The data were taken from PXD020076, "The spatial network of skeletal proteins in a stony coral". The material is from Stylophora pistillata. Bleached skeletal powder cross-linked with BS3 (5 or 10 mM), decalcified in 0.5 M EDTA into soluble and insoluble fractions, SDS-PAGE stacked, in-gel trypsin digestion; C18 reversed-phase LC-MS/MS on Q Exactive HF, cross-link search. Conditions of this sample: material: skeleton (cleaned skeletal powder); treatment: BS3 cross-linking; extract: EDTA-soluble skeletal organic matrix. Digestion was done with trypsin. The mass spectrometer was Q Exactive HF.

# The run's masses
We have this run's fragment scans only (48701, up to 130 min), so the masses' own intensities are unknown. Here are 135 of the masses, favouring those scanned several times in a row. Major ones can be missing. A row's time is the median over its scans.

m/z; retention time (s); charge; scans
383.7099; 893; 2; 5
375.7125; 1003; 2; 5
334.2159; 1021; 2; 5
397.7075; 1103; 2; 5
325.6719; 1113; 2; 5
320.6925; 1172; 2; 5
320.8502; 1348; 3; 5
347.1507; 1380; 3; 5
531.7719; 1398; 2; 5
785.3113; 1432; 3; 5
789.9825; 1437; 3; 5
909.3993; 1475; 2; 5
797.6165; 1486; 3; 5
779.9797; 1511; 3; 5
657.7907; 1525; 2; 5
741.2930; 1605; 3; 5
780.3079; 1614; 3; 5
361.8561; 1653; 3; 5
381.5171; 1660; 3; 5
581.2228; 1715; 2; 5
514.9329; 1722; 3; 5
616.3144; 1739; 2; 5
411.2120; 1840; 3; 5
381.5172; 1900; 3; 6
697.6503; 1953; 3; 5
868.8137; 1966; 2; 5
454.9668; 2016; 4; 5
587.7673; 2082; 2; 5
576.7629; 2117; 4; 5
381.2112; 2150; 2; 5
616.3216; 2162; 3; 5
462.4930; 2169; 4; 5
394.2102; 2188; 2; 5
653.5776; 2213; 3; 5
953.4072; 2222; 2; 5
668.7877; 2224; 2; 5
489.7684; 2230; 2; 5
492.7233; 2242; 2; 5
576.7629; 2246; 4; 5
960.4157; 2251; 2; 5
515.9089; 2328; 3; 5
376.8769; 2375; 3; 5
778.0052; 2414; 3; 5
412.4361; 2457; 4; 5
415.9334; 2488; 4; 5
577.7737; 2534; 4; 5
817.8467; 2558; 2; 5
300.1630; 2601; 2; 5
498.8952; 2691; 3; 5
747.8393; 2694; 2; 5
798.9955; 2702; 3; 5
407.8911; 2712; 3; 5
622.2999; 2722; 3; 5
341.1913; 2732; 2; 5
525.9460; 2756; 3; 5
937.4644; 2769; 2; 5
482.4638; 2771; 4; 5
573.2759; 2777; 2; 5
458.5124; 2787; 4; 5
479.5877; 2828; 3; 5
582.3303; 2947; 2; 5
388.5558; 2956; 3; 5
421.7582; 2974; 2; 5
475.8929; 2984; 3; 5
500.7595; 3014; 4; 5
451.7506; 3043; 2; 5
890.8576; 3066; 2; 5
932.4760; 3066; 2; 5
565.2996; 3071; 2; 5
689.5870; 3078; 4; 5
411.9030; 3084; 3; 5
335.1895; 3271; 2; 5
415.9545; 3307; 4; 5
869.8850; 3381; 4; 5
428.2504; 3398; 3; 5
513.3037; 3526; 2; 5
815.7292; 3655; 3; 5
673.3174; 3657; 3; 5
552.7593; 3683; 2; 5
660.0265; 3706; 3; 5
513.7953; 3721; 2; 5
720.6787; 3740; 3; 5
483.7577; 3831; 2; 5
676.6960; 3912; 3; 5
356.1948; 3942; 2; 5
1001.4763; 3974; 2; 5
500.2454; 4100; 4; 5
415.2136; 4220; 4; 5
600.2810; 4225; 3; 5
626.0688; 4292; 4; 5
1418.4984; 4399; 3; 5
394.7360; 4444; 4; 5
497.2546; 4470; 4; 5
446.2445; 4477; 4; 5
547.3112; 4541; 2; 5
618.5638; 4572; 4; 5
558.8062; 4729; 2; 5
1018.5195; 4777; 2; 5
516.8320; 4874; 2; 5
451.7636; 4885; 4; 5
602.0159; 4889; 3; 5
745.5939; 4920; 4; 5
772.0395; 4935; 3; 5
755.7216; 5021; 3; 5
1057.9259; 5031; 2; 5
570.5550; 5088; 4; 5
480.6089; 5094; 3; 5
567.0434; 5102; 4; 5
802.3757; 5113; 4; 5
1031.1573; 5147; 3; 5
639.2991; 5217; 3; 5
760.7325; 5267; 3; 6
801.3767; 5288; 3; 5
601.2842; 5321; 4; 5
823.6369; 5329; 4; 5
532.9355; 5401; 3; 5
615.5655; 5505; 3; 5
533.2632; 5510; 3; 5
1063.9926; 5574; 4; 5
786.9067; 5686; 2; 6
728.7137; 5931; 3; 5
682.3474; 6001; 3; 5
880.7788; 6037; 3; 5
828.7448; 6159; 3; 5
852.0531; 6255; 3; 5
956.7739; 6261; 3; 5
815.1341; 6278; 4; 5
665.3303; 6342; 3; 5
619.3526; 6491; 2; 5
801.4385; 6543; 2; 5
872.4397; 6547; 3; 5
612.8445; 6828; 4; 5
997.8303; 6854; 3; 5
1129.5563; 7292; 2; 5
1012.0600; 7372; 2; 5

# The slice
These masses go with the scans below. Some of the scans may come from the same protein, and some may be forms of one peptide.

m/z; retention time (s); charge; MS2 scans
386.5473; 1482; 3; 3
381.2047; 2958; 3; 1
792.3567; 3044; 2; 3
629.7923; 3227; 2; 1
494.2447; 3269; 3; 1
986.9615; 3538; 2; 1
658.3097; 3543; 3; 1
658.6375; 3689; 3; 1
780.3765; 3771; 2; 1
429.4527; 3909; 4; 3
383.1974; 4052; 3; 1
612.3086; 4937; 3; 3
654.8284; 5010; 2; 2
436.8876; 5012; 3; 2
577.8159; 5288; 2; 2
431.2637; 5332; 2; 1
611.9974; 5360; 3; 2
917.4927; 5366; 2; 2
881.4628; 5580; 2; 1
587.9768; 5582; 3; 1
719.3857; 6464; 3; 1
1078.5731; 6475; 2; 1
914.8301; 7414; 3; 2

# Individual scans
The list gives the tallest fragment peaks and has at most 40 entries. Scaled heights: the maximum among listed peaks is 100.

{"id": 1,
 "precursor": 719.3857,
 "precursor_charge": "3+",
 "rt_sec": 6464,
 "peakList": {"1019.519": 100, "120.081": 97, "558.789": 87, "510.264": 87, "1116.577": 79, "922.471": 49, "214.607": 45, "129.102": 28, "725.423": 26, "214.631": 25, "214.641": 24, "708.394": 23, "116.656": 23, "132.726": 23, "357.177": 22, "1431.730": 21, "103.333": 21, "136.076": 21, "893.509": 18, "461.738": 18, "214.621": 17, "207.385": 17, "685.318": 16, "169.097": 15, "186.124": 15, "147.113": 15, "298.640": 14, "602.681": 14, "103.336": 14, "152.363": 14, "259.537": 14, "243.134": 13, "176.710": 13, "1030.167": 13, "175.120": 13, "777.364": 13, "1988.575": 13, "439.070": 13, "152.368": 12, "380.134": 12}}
Suggested sequence: GVIELNVPAFPPPTYEWVK
Reliability: highly likely
Protein: Neural cell adhesion molecule 1 (Ncam1, A0A2B4S6H3)
Peak assignments: 120.081 immonium F | 129.102 a2 | 136.076 immonium Y | 147.113 y1 | 169.097 internal PA | 243.134 internal IE | 357.177 internal ELN | 461.738 y7(2+) | 510.264 y8(2+) | 558.789 y9(2+) | 685.318 internal PPPTYE | 708.394 b7-NH3 | 725.423 b7 | 893.509 b9 | 922.471 y7 | 1019.519 y8 | 1116.577 y9 | 1431.730 y12

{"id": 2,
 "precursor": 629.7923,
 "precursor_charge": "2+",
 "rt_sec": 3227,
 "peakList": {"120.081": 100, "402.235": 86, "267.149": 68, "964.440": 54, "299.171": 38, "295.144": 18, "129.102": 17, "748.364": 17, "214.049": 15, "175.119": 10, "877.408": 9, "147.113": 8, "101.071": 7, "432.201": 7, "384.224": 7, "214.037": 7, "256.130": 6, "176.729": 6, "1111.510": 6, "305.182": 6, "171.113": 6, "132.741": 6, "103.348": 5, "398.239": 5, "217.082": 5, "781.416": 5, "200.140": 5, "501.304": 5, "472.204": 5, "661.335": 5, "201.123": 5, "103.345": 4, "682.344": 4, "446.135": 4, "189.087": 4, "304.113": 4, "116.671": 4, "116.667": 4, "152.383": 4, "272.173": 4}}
Suggested sequence: FFSESC[Carbamidomethyl]VPGTK
Reliability: almost certain
Protein: Melanotransferrin (Mfi2, A0A2B4SDN2)
Peak assignments: 120.081 immonium F | 129.102 y1-H2O | 147.113 y1 | 189.087 internal SE-CO | 217.082 internal SE | 256.130 internal PGT | 267.149 a2 | 295.144 b2 | 304.113 internal SES | 305.182 y3 | 384.224 y4-H2O | 402.235 y4 | 501.304 y5 | 661.335 y6 | 748.364 y7 | 877.408 y8 | 964.440 y9 | 1111.510 y10

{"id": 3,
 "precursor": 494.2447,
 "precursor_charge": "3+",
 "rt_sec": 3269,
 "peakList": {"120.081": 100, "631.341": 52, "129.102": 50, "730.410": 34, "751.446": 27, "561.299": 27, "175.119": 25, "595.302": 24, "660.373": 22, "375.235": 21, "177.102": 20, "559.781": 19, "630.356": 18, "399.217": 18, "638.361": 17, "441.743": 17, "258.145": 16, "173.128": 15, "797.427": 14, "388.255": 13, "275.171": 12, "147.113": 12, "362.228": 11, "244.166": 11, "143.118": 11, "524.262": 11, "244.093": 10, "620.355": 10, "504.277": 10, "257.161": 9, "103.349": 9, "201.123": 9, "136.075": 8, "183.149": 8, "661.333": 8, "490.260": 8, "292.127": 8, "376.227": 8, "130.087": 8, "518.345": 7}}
Suggested sequence: SGFAASYHVADSIR
Reliability: almost certain
Protein: Deleted in malignant brain tumors 1 protein (Dmbt1, A0A2B4RL55)
Peak assignments: 120.081 immonium F | 136.075 immonium Y | 173.128 internal SI-CO | 175.119 y1 | 201.123 internal SI | 292.127 b3 | 375.235 y3 | 399.217 y7(2+) | 490.260 y4 | 524.262 y9(2+) | 559.781 y10(2+) | 561.299 y5 | 595.302 y11(2+) | 660.373 y6 | 797.427 y7

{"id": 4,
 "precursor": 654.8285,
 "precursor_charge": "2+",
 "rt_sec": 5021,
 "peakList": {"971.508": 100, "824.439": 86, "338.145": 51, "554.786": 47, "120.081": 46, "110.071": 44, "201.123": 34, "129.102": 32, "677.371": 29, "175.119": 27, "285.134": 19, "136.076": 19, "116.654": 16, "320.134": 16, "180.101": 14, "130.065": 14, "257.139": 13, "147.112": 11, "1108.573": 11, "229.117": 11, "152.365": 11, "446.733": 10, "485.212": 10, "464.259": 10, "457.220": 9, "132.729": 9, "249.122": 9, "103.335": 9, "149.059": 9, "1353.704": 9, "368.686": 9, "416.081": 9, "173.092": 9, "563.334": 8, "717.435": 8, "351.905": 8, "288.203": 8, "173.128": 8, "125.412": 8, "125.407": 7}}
Suggested sequence: AEHFFNVAAFR
Reliability: almost certain
Protein: CUB and zona pellucida-like domain-containing protein 1 (Cuzd1, A0A2B4SE83)
Peak assignments: 110.071 immonium H | 120.081 immonium F | 173.092 a2 | 175.119 y1 | 257.139 internal HF-CO | 285.134 internal HF | 320.134 b3-H2O | 338.145 b3 | 457.220 a4 | 464.259 y4 | 485.212 b4 | 554.786 y9(2+) | 563.334 y5 | 677.371 y6 | 824.439 y7 | 971.508 y8 | 1108.573 y9

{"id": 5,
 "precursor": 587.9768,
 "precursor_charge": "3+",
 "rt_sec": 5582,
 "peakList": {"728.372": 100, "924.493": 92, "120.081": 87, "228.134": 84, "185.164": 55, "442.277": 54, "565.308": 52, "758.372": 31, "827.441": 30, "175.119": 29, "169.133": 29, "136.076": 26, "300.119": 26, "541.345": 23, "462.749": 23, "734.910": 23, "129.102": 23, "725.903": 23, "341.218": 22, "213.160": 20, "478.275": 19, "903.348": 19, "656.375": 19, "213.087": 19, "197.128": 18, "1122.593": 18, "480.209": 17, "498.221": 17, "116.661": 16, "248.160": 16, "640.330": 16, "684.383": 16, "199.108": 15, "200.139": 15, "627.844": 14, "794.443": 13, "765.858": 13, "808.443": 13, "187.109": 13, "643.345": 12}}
Suggested sequence: INIPDSPTPVYSFVGR
Reliability: almost certain
Protein: Neural cell adhesion molecule 1 (Ncam1, A0A2B4S6H3)
Peak assignments: 120.081 immonium F | 136.076 immonium Y | 169.133 internal PV-CO | 175.119 y1 | 197.128 internal PV | 199.108 internal PT | 200.139 a2 | 213.087 internal PD | 228.134 b2 | 300.119 internal PDS | 341.218 b3 | 462.749 y8(2+) | 478.275 y4 | 498.221 internal PDSPT | 565.308 y5 | 640.330 b6 | 728.372 y6 | 827.441 y7 | 924.493 y8 | 1122.593 y10

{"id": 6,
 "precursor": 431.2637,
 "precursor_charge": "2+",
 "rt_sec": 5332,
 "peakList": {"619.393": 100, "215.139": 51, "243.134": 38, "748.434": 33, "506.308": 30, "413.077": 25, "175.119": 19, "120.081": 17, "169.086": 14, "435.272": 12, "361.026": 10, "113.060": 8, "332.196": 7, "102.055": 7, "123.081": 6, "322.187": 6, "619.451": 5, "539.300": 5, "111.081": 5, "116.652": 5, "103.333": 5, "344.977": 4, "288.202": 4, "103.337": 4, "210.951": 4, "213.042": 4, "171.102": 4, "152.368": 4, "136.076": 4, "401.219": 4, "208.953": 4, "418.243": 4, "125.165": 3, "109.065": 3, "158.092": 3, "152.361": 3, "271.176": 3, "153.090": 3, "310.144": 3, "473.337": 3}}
Suggested sequence: LELAFIR
Reliability: almost certain
Protein: Deleted in malignant brain tumors 1 protein (Dmbt1, A0A2B4RL55)
Peak assignments: 102.055 immonium E | 120.081 immonium F | 158.092 y1-NH3 | 175.119 y1 | 215.139 a2 | 243.134 b2 | 271.176 y2-NH3 | 288.202 y2 | 332.196 internal LAF | 418.243 y3-NH3 | 435.272 y3 | 506.308 y4 | 619.393 y5 | 748.434 y6

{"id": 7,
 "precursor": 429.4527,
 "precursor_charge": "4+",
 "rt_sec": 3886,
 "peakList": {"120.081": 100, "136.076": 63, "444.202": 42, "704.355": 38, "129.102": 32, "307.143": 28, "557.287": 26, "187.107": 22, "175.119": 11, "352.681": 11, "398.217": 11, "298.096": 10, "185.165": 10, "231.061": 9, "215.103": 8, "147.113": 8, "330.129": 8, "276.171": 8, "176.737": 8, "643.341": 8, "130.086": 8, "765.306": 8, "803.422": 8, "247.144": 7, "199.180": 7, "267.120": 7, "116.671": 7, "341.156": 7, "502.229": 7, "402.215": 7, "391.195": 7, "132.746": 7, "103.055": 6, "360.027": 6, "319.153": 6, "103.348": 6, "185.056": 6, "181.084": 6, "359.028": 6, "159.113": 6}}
Suggested sequence: FKENYDDVFIHC[Carbamidomethyl]K
Reliability: almost certain
Protein: CUB and zona pellucida-like domain-containing protein 1 (Cuzd1, A0A2B4SE83)
Peak assignments: 120.081 immonium F | 129.102 y1-H2O | 130.086 y1-NH3 | 136.076 immonium Y | 147.113 y1 | 187.107 internal DV-CO | 215.103 internal DV | 231.061 internal DD | 247.144 internal VF | 276.171 b2 | 298.096 internal HC[Carbamidomethyl] | 307.143 y2 | 330.129 internal DDV | 352.681 y5(2+) | 398.217 internal FIH | 402.215 y6(2+) | 444.202 y3 | 502.229 b4-NH3 | 557.287 y4 | 704.355 y5 | 803.422 y6

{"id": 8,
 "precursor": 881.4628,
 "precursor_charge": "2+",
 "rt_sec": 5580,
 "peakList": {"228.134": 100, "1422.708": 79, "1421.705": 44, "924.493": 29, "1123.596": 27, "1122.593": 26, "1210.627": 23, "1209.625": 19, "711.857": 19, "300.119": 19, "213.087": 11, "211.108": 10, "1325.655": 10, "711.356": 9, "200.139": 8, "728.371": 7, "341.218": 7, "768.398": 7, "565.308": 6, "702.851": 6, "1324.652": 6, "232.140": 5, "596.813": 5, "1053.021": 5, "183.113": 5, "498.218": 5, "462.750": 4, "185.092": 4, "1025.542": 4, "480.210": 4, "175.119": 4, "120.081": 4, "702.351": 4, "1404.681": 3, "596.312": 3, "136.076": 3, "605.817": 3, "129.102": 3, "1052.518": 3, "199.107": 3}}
Same neutral mass as scan 5, at another charge and at about the same time. Recurring here: scan 5's b2, b3, y1, y5, y6, y8, y8(2+) and y10.
Suggested sequence: INIPDSPTPVYSFVGR
Reliability: almost certain
Protein: Neural cell adhesion molecule 1 (Ncam1, A0A2B4S6H3)
Peak assignments: 120.081 immonium F | 136.076 immonium Y | 175.119 y1 | 185.092 internal SP | 199.107 internal PT | 200.139 a2 | 211.108 b2-NH3 | 213.087 internal PD | 228.134 b2 | 232.140 y2 | 300.119 internal PDS | 341.218 b3 | 462.750 y8(2+) | 498.218 internal PDSPT | 565.308 y5 | 596.312 y11-H2O(2+) | 702.351 y13-H2O(2+) | 702.851 y13-H2O(2+) iso1 | 711.356 y13(2+) | 728.371 y6 | 924.493 y8 | 1025.542 y9 | 1122.593 y10 | 1123.596 y10 iso1 | 1209.625 y11 | 1210.627 y11 iso1 | 1324.652 y12 | 1404.681 y13-NH3 | 1421.705 y13

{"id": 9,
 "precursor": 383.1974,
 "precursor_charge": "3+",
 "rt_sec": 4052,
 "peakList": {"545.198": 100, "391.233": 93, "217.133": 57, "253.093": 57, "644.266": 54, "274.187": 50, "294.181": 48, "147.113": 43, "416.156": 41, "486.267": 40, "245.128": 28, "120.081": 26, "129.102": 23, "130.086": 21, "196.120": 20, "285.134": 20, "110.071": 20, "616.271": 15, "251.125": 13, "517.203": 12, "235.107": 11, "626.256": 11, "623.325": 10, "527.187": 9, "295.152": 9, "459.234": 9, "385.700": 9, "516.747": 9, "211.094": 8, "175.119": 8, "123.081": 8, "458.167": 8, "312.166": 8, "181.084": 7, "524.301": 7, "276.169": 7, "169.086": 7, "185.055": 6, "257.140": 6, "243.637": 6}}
Suggested sequence: DHYEVIPFK
Reliability: almost certain
Protein: CUB and zona pellucida-like domain-containing protein 1 (Cuzd1, A0A2B4SE83)
Peak assignments: 110.071 immonium H | 120.081 immonium F | 129.102 y1-H2O | 130.086 y1-NH3 | 147.113 y1 | 196.120 y3(2+) | 217.133 internal PF-CO | 245.128 internal PF | 253.093 b2 | 276.169 y2-H2O | 294.181 y2 | 391.233 y3 | 416.156 b3 | 517.203 a4 | 527.187 b4-H2O | 545.198 b4 | 616.271 a5 | 626.256 b5-H2O | 644.266 b5

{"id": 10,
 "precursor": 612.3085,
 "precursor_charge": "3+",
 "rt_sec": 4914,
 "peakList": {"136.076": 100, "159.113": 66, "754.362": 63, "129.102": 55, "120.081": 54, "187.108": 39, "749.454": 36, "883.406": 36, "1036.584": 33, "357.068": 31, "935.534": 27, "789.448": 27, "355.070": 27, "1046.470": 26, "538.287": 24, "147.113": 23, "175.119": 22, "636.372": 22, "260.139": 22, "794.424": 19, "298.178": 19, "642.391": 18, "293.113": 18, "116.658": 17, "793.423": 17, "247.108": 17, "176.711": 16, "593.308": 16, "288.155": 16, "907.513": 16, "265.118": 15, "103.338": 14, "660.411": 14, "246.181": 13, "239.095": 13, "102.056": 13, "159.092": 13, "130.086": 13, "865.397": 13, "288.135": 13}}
Suggested sequence: FKITGLEYESEYEVK
Reliability: almost certain
Protein: Neural cell adhesion molecule 1 (Ncam1, A0A2B4S6H3)
Peak assignments: 102.056 immonium E | 120.081 immonium F | 129.102 y1-H2O | 130.086 y1-NH3 | 136.076 immonium Y | 147.113 y1 | 246.181 y2 | 265.118 internal EY-CO | 293.113 internal EY | 538.287 y4 | 642.391 b6-H2O | 660.411 b6 | 754.362 y6 | 789.448 b7 | 865.397 y7-H2O | 883.406 y7 | 1046.470 y8

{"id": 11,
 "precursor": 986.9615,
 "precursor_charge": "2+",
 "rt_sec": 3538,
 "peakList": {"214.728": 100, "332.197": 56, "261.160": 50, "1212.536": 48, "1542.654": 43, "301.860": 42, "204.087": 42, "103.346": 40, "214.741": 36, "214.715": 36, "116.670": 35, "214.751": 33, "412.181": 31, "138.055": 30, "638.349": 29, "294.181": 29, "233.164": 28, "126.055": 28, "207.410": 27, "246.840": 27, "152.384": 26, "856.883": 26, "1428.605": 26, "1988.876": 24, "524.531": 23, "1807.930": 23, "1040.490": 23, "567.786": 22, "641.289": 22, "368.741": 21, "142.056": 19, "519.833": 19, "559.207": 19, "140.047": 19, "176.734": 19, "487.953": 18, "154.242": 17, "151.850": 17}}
Suggested sequence: LFAVNSEGDSEADTKDFK
Reliability: highly likely
Protein: Neural cell adhesion molecule 1 (Ncam1, A0A2B4S6H3)
Peak assignments: 233.164 a2 | 261.160 b2 | 294.181 y2 | 332.197 b3 | 638.349 y5 | 856.883 y16(2+) | 1040.490 y9 | 1212.536 y11 | 1428.605 y13 | 1542.654 y14

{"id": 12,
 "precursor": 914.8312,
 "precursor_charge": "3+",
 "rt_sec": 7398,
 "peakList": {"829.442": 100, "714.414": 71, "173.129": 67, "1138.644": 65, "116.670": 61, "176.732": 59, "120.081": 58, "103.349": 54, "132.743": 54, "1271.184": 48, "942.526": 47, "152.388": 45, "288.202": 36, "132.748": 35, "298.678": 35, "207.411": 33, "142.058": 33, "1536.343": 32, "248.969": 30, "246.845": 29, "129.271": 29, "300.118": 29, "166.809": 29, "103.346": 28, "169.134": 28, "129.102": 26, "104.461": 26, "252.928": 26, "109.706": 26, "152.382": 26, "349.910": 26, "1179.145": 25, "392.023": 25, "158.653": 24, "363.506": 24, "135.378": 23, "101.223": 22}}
Suggested sequence: not identified

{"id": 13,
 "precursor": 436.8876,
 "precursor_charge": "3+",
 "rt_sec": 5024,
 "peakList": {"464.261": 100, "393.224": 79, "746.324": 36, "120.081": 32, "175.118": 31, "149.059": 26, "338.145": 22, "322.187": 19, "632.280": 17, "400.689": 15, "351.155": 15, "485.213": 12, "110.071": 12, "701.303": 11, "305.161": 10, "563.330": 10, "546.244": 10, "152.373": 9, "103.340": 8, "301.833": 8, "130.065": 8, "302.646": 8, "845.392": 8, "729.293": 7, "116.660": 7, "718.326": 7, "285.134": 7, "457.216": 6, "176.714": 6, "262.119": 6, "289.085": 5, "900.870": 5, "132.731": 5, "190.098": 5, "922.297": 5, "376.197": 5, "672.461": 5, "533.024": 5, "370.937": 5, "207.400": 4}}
Same neutral mass as scan 4, in a different charge state and at about the same time. Shared peaks include that scan's b3, b4, y1, y4 and y5.
Suggested sequence: AEHFFNVAAFR
Reliability: almost certain
Protein: CUB and zona pellucida-like domain-containing protein 1 (Cuzd1, A0A2B4SE83)
Peak assignments: 110.071 immonium H | 120.081 immonium F | 175.118 y1 | 262.119 internal FN | 285.134 internal HF | 305.161 y2-NH3 | 322.187 y2 | 338.145 b3 | 376.197 y3-NH3 | 393.224 y3 | 457.216 a4 | 464.261 y4 | 485.213 b4 | 546.244 internal HFFN | 563.330 y5 | 632.280 b5 | 718.326 a6 | 729.293 b6-NH3 | 746.324 b6 | 845.392 b7

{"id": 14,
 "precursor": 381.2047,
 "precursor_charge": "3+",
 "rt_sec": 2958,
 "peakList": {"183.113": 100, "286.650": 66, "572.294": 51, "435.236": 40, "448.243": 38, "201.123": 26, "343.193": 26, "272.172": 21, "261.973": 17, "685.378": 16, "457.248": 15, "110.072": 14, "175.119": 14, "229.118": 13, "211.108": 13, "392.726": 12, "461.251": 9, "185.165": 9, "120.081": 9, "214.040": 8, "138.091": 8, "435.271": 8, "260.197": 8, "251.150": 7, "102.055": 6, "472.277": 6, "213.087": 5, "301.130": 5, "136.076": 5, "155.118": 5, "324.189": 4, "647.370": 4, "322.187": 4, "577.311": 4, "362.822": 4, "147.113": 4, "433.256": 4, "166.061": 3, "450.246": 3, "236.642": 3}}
Suggested sequence: EVEVIHYPR
Reliability: almost certain
Protein: Neural cell adhesion molecule 1 (Ncam1, A0A2B4S6H3)
Peak assignments: 102.055 a1 | 110.072 immonium H | 136.076 immonium Y | 175.119 y1 | 201.123 a2 | 211.108 b2-H2O | 229.118 b2 | 251.150 internal IH | 272.172 y2 | 286.650 y4(2+) | 301.130 internal HY | 343.193 y5(2+) | 392.726 y6(2+) | 435.236 y3 | 448.243 y7-H2O(2+) | 457.248 y7(2+) | 572.294 y4 | 685.378 y5

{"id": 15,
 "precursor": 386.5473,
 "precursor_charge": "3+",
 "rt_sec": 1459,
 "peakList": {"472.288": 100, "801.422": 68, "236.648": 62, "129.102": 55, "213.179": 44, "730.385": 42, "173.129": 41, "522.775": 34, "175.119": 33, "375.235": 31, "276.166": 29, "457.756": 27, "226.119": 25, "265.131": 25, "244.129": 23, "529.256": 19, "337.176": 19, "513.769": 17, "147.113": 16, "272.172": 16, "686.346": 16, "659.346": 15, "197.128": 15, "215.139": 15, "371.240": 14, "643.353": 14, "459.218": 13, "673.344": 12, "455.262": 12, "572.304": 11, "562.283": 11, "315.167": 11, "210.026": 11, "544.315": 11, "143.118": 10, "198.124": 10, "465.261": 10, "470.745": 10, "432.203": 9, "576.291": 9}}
Suggested sequence: IN[Deamidated]KASGNPVTR
Reliability: almost certain
Protein: Neural cell adhesion molecule 1 (Ncam1, A0A2B4S6H3)
Peak assignments: 175.119 y1 | 197.128 internal PV | 236.648 y4(2+) | 244.129 internal N[Deamidated]K | 276.166 y2 | 315.167 internal N[Deamidated]KA | 375.235 y3 | 455.262 y4-NH3 | 465.261 y9(2+) | 472.288 y4 | 513.769 y10-H2O(2+) | 522.775 y10(2+) | 572.304 b6 | 643.353 y6 | 686.346 b7 | 730.385 y7 | 801.422 y8

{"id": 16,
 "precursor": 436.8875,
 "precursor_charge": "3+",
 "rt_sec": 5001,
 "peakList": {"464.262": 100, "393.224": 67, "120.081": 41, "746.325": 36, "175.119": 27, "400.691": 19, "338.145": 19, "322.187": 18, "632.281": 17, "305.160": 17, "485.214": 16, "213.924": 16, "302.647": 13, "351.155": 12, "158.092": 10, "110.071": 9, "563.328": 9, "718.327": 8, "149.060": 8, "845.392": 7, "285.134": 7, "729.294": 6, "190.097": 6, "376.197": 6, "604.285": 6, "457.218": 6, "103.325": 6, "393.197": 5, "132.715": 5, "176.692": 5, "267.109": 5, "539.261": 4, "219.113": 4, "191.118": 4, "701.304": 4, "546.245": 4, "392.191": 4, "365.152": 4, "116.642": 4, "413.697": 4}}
Same precursor as scan 13 and at about the same time. Shared peaks include that scan's b5, b6, b7, y1, y2, y3, y4 and y5.
Suggested sequence: AEHFFNVAAFR
Reliability: almost certain
Protein: CUB and zona pellucida-like domain-containing protein 1 (Cuzd1, A0A2B4SE83)
Peak assignments: 110.071 immonium H | 120.081 immonium F | 158.092 y1-NH3 | 175.119 y1 | 191.118 internal AF-CO | 219.113 internal AF | 267.109 internal EH | 285.134 internal HF | 305.160 y2-NH3 | 322.187 y2 | 338.145 b3 | 365.152 b6-NH3(2+) | 376.197 y3-NH3 | 393.224 y3 | 457.218 a4 | 464.262 y4 | 485.214 b4 | 546.245 internal HFFN | 563.328 y5 | 604.285 a5 | 632.281 b5 | 718.327 a6 | 729.294 b6-NH3 | 746.325 b6 | 845.392 b7

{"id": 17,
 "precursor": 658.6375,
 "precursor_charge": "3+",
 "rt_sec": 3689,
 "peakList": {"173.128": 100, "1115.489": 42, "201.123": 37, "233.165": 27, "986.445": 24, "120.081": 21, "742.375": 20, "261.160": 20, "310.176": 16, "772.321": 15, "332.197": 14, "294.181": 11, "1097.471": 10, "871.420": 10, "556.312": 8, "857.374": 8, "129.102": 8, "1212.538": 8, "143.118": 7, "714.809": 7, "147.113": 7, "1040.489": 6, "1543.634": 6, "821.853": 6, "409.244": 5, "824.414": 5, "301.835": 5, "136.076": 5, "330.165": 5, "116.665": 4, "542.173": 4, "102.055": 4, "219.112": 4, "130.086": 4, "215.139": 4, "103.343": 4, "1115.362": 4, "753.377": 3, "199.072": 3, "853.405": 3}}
Against scan 11, the neutral mass is about 0.98 Da heavier. Recurring here: that scan's b2, b3, y2, y9 and y11. Moved by the same mass, divided by the ion's charge: that scan's y14 to 1543.634, y16(2+) to 857.374.
Suggested sequence: LFAVN[Deamidated]SEGDSEADTKDFK
Reliability: almost certain
Protein: Neural cell adhesion molecule 1 (Ncam1, A0A2B4S6H3)
Peak assignments: 102.055 immonium E | 120.081 immonium F | 129.102 y1-H2O | 130.086 y1-NH3 | 147.113 y1 | 233.165 a2 | 261.160 b2 | 294.181 y2 | 332.197 b3 | 714.809 y13(2+) | 753.377 y6 | 772.321 y14(2+) | 821.853 y15(2+) | 824.414 y7 | 857.374 y16(2+) | 1040.489 y9 | 1212.538 y11 | 1543.634 y14

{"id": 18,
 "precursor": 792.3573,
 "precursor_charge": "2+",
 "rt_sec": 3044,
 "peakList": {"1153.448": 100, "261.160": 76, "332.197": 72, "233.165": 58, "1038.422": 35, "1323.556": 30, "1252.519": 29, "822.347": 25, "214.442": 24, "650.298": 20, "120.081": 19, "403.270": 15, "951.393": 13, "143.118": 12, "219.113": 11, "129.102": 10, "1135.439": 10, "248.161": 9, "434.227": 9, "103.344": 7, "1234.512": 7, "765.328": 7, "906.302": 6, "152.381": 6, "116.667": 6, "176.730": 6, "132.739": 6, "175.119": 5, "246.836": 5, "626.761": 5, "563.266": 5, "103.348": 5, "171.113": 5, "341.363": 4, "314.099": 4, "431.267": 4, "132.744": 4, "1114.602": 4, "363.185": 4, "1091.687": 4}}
Against scan 17, this peptide measures about 390.19 Da lighter. Shared peaks include scan 17's b2 and b3. Moved by the same mass: that scan's y6 to 363.185 (y3 here), y7 to 434.227 (y4 here), y9 to 650.298 (y6 here), y11 to 822.347 (y8 here), y14 to 1153.448 (y11 here).
Suggested sequence: LFAVN[Deamidated]SEGDSEADTK
Reliability: almost certain
Protein: Neural cell adhesion molecule 1 (Ncam1, A0A2B4S6H3)
Peak assignments: 120.081 immonium F | 129.102 y1-H2O | 143.118 internal AV-CO | 171.113 internal AV | 219.113 internal FA | 233.165 a2 | 248.161 y2 | 261.160 b2 | 332.197 b3 | 363.185 y3 | 403.270 a4 | 431.267 b4 | 434.227 y4 | 563.266 y5 | 626.761 y12(2+) | 650.298 y6 | 765.328 y7 | 822.347 y8 | 951.393 y9 | 1038.422 y10 | 1135.439 y11-H2O | 1153.448 y11 | 1234.512 y12-H2O | 1252.519 y12 | 1323.556 y13

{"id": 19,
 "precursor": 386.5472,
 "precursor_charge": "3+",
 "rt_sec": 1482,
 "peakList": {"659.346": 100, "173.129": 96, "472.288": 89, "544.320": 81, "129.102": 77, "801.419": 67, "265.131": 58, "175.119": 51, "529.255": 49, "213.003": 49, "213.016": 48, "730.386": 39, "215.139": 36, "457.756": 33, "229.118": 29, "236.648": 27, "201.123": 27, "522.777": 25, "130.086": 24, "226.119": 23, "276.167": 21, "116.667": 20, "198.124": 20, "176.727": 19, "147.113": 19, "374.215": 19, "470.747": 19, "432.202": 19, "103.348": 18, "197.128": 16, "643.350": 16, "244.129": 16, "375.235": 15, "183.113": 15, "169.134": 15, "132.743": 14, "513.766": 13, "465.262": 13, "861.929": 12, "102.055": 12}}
The same precursor as scan 15 and at about the same time. The peaks in common include that scan's y3, y4, y4(2+), y6, y7, y8, y9(2+) and y10(2+).
Suggested sequence: IN[Deamidated]KASGNPVTR
Reliability: almost certain
Protein: Neural cell adhesion molecule 1 (Ncam1, A0A2B4S6H3)
Peak assignments: 175.119 y1 | 201.123 a2 | 229.118 b2 | 236.648 y4(2+) | 276.167 y2 | 375.235 y3 | 465.262 y9(2+) | 472.288 y4 | 513.766 y10-H2O(2+) | 522.777 y10(2+) | 643.350 y6 | 730.386 y7 | 801.419 y8

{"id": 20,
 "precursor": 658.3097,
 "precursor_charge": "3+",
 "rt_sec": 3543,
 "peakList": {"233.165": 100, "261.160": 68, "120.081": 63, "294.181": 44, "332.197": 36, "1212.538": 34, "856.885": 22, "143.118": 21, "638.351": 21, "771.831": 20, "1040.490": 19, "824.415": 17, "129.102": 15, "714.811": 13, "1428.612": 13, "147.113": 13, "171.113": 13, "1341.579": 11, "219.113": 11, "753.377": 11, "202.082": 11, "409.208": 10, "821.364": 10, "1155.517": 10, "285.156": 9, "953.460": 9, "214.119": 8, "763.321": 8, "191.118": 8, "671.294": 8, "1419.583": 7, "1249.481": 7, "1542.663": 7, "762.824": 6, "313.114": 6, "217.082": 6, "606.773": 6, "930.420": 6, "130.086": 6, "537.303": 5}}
The same neutral mass as scan 11, at another charge and at about the same time. The peaks in common include that scan's b3, y2, y5, y9, y11, y13, y14 and y16(2+).
Suggested sequence: LFAVNSEGDSEADTKDFK
Reliability: almost certain
Protein: Neural cell adhesion molecule 1 (Ncam1, A0A2B4S6H3)
Peak assignments: 120.081 immonium F | 129.102 y1-H2O | 130.086 y1-NH3 | 143.118 internal AV-CO | 147.113 y1 | 171.113 internal AV | 191.118 internal FA-CO | 202.082 internal NS | 214.119 internal VN | 217.082 internal SE | 219.113 internal FA | 233.165 a2 | 261.160 b2 | 285.156 internal AVN | 294.181 y2 | 332.197 b3 | 409.208 y3 | 537.303 y4 | 606.773 y11(2+) | 638.351 y5 | 671.294 y12(2+) | 714.811 y13(2+) | 753.377 y6 | 762.824 y14-H2O(2+) | 763.321 y14-NH3(2+) | 771.831 y14(2+) | 821.364 y15(2+) | 824.415 y7 | 856.885 y16(2+) | 930.420 y17(2+) | 953.460 y8 | 1040.490 y9 | 1155.517 y10 | 1212.538 y11 | 1341.579 y12 | 1419.583 b14-NH3 | 1428.612 y13 | 1542.663 y14

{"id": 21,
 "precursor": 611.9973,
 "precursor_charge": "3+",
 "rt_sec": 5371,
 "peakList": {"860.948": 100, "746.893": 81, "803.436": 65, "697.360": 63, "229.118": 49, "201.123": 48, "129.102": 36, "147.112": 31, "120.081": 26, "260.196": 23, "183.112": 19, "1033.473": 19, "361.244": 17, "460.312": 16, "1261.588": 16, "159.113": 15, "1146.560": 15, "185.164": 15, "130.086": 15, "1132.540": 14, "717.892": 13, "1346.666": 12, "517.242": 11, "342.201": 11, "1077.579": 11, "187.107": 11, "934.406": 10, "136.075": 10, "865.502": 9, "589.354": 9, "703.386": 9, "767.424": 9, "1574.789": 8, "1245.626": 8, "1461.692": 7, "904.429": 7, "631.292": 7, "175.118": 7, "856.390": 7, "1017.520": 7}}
Suggested sequence: IDIVC[Carbamidomethyl]RPDYIEVTLK
Reliability: almost certain
Protein: CUB and zona pellucida-like domain-containing protein 1 (Cuzd1, A0A2B4SE83)
Peak assignments: 129.102 y1-H2O | 130.086 y1-NH3 | 136.075 immonium Y | 147.112 y1 | 201.123 a2 | 229.118 b2 | 260.196 y2 | 342.201 b3 | 361.244 y3 | 460.312 y4 | 589.354 y5 | 697.360 y11(2+) | 746.893 y12(2+) | 803.436 y13(2+) | 860.948 y14(2+) | 865.502 y7 | 1077.579 y9 | 1132.540 b9 | 1245.626 b10 | 1574.789 b13

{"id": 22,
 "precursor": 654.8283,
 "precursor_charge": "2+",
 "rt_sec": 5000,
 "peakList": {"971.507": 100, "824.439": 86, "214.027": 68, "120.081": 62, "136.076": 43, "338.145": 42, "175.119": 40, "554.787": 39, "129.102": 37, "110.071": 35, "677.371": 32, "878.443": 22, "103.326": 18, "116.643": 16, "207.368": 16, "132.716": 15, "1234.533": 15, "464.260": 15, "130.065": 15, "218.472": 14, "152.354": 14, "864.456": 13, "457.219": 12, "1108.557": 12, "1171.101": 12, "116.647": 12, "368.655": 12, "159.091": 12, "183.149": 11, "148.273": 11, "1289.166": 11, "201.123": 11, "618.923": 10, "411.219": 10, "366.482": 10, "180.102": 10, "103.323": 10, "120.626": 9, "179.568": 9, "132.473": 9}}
The same precursor as scan 4 and at about the same time. Shared peaks include scan 4's b3, y1, y4, y6, y7, y8, y9 and y9(2+).
Suggested sequence: AEHFFNVAAFR
Reliability: almost certain
Protein: CUB and zona pellucida-like domain-containing protein 1 (Cuzd1, A0A2B4SE83)
Peak assignments: 110.071 immonium H | 120.081 immonium F | 175.119 y1 | 338.145 b3 | 464.260 y4 | 554.787 y9(2+) | 677.371 y6 | 824.439 y7 | 971.507 y8 | 1108.557 y9

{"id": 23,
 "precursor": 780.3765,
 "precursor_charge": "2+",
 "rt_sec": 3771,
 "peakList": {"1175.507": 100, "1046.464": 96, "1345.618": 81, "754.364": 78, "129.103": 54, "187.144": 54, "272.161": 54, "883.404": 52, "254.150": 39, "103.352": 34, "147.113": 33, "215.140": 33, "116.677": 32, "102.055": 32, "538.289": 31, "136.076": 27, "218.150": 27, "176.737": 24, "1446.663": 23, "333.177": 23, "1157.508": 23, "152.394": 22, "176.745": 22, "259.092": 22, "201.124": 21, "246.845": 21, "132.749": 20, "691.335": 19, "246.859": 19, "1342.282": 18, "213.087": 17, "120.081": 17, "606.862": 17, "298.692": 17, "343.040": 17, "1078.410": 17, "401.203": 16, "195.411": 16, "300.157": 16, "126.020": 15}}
Compared with scan 10, this peptide measures about 275.17 Da lighter. Shared peaks include that scan's y1, y4, y6, y7 and y8.
Suggested sequence: ITGLEYESEYEVK
Reliability: almost certain
Protein: Neural cell adhesion molecule 1 (Ncam1, A0A2B4S6H3)
Peak assignments: 102.055 immonium E | 129.103 y1-H2O | 136.076 immonium Y | 147.113 y1 | 187.144 a2 | 215.140 b2 | 254.150 b3-H2O | 272.161 b3 | 300.157 internal GLE | 401.203 internal TGLE | 538.289 y4 | 754.364 y6 | 883.404 y7 | 1046.464 y8 | 1157.508 y9-H2O | 1175.507 y9 | 1345.618 y11 | 1446.663 y12

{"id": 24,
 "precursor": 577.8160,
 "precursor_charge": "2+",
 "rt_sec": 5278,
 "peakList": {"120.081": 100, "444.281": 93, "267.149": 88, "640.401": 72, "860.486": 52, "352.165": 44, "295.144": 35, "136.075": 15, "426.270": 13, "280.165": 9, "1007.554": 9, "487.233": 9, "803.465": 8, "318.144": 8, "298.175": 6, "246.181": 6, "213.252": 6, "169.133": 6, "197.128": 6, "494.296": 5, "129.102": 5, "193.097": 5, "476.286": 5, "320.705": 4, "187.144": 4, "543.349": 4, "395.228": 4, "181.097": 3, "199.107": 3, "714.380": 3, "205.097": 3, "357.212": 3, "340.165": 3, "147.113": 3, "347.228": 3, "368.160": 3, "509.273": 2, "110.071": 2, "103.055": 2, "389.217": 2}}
Suggested sequence: FFGYPVPTVK
Reliability: almost certain
Protein: Neural cell adhesion molecule 1 (Ncam1, A0A2B4S6H3)
Peak assignments: 120.081 immonium F | 129.102 y1-H2O | 136.075 immonium Y | 147.113 y1 | 169.133 internal PV-CO | 181.097 internal PT-H2O | 197.128 internal PV | 199.107 internal PT | 205.097 internal FG | 246.181 y2 | 267.149 a2 | 280.165 internal VPT-H2O | 295.144 b2 | 298.175 internal VPT | 318.144 internal GYP | 320.705 y6(2+) | 347.228 y3 | 352.165 b3 | 368.160 internal FGY | 395.228 internal PVPT | 426.270 y4-H2O | 444.281 y4 | 494.296 internal PVPTV | 543.349 y5 | 640.401 y6 | 803.465 y7 | 860.486 y8 | 1007.554 y9

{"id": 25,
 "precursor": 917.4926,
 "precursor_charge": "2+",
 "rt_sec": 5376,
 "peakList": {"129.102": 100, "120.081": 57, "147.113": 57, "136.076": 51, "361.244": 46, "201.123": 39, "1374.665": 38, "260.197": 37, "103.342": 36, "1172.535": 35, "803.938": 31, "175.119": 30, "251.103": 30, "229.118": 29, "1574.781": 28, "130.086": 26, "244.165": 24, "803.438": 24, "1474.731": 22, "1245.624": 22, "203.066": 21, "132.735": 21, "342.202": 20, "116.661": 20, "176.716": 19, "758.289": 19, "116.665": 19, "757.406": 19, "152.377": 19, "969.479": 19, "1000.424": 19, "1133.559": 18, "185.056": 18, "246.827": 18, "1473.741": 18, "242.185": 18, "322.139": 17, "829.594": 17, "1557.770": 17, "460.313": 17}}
The same neutral mass as scan 21, at another charge and at about the same time. Shared peaks include scan 21's b3, b10, b13, y1, y2, y3, y4 and y13(2+).
Suggested sequence: IDIVC[Carbamidomethyl]RPDYIEVTLK
Reliability: almost certain
Protein: CUB and zona pellucida-like domain-containing protein 1 (Cuzd1, A0A2B4SE83)
Peak assignments: 129.102 y1-H2O | 130.086 y1-NH3 | 136.076 immonium Y | 147.113 y1 | 201.123 a2 | 229.118 b2 | 242.185 y2-H2O | 260.197 y2 | 342.202 b3 | 361.244 y3 | 460.313 y4 | 757.406 b6 | 803.438 y13(2+) | 803.938 y13(2+) iso1 | 969.479 b8 | 1245.624 b10 | 1374.665 b11 | 1473.741 b12 | 1557.770 b13-NH3 | 1574.781 b13

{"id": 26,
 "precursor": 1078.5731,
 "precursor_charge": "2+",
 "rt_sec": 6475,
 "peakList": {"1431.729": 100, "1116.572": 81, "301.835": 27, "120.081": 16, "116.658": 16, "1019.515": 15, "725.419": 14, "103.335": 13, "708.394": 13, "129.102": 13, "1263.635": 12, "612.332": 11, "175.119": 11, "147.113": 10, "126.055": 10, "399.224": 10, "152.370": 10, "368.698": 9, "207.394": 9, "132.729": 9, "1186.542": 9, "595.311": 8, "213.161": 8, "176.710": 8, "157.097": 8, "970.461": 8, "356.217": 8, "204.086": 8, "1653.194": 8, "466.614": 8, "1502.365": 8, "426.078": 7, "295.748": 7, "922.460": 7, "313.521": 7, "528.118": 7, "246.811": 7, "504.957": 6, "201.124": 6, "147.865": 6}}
Same neutral mass as scan 1, at another charge and at about the same time. Recurring here: scan 1's b7, y1, y7, y8, y9 and y12.
Suggested sequence: GVIELNVPAFPPPTYEWVK
Reliability: highly likely
Protein: Neural cell adhesion molecule 1 (Ncam1, A0A2B4S6H3)
Peak assignments: 120.081 immonium F | 129.102 a2 | 147.113 y1 | 157.097 b2 | 213.161 internal VI | 356.217 internal IEL | 399.224 b4 | 708.394 b7-NH3 | 725.419 b7 | 922.460 y7 | 1019.515 y8 | 1116.572 y9 | 1263.635 y10 | 1431.729 y12

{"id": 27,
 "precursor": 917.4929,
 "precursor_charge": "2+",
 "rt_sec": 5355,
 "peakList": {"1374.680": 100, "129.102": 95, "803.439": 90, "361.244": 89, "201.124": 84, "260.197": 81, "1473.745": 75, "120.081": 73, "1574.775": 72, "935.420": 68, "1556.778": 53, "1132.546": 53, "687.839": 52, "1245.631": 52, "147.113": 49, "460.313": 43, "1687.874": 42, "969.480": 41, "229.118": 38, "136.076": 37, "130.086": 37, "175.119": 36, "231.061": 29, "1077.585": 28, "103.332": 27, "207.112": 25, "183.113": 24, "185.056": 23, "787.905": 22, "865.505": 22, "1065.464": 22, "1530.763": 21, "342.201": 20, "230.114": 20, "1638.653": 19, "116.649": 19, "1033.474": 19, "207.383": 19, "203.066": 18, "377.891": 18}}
The same precursor as scan 25 and at about the same time. Shared peaks include scan 25's b11, b12, b13, y1, y2, y3, y4 and y13(2+).
Suggested sequence: IDIVC[Carbamidomethyl]RPDYIEVTLK
Reliability: almost certain
Protein: CUB and zona pellucida-like domain-containing protein 1 (Cuzd1, A0A2B4SE83)
Peak assignments: 129.102 y1-H2O | 130.086 y1-NH3 | 136.076 immonium Y | 147.113 y1 | 201.124 a2 | 229.118 b2 | 260.197 y2 | 342.201 b3 | 361.244 y3 | 460.313 y4 | 687.839 b11(2+) | 787.905 b13(2+) | 803.439 y13(2+) | 865.505 y7 | 969.480 b8 | 1077.585 y9 | 1132.546 b9 | 1245.631 b10 | 1374.680 b11 | 1473.745 b12 | 1556.778 b13-H2O | 1574.775 b13 | 1687.874 b14

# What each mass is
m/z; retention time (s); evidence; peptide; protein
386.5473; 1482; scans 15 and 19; IN[Deamidated]KASGNPVTR; Ncam1
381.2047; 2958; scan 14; EVEVIHYPR; Ncam1
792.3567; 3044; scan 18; LFAVN[Deamidated]SEGDSEADTK; Ncam1
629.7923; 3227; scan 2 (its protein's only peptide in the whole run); FFSESC[Carbamidomethyl]VPGTK; Mfi2 (rests on one peptide)
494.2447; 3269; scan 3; SGFAASYHVADSIR; Dmbt1
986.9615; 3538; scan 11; LFAVNSEGDSEADTKDFK; Ncam1
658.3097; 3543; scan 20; LFAVNSEGDSEADTKDFK; Ncam1
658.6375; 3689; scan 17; LFAVN[Deamidated]SEGDSEADTKDFK; Ncam1
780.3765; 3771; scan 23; ITGLEYESEYEVK; Ncam1
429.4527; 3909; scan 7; FKENYDDVFIHC[Carbamidomethyl]K; Cuzd1
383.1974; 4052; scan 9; DHYEVIPFK; Cuzd1
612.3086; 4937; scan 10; FKITGLEYESEYEVK; Ncam1
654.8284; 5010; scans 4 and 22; AEHFFNVAAFR; Cuzd1
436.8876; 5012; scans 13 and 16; AEHFFNVAAFR; Cuzd1
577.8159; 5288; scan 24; FFGYPVPTVK; Ncam1
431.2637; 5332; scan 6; LELAFIR; Dmbt1
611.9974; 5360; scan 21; IDIVC[Carbamidomethyl]RPDYIEVTLK; Cuzd1
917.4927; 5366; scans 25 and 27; IDIVC[Carbamidomethyl]RPDYIEVTLK; Cuzd1
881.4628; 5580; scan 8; INIPDSPTPVYSFVGR; Ncam1
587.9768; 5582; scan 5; INIPDSPTPVYSFVGR; Ncam1
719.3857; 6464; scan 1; GVIELNVPAFPPPTYEWVK; Ncam1
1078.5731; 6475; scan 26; GVIELNVPAFPPPTYEWVK; Ncam1
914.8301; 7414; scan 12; unknown; -

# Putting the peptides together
- Scans 1, 5, 8, 10, 11, 14, 15, 17, 18, 19, 20, 23, 24 and 26: 9 peptides of Neural cell adhesion molecule 1 (Ncam1, A0A2B4S6H3). These scans cover residues 155-173, 231-241, 276-284, 433-448, 458-467 and 676-708 of its 793 residues.
- Scans 3 and 6: 2 peptides of Deleted in malignant brain tumors 1 protein (Dmbt1, A0A2B4RL55). These scans cover residues 233-239 and 413-426 of its 529 residues.
- Scans 4, 7, 9, 13, 16, 21, 22, 25 and 27: 4 peptides of CUB and zona pellucida-like domain-containing protein 1 (Cuzd1, A0A2B4SE83). These scans cover residues 154-168, 241-249 and 364-387 of its 497 residues.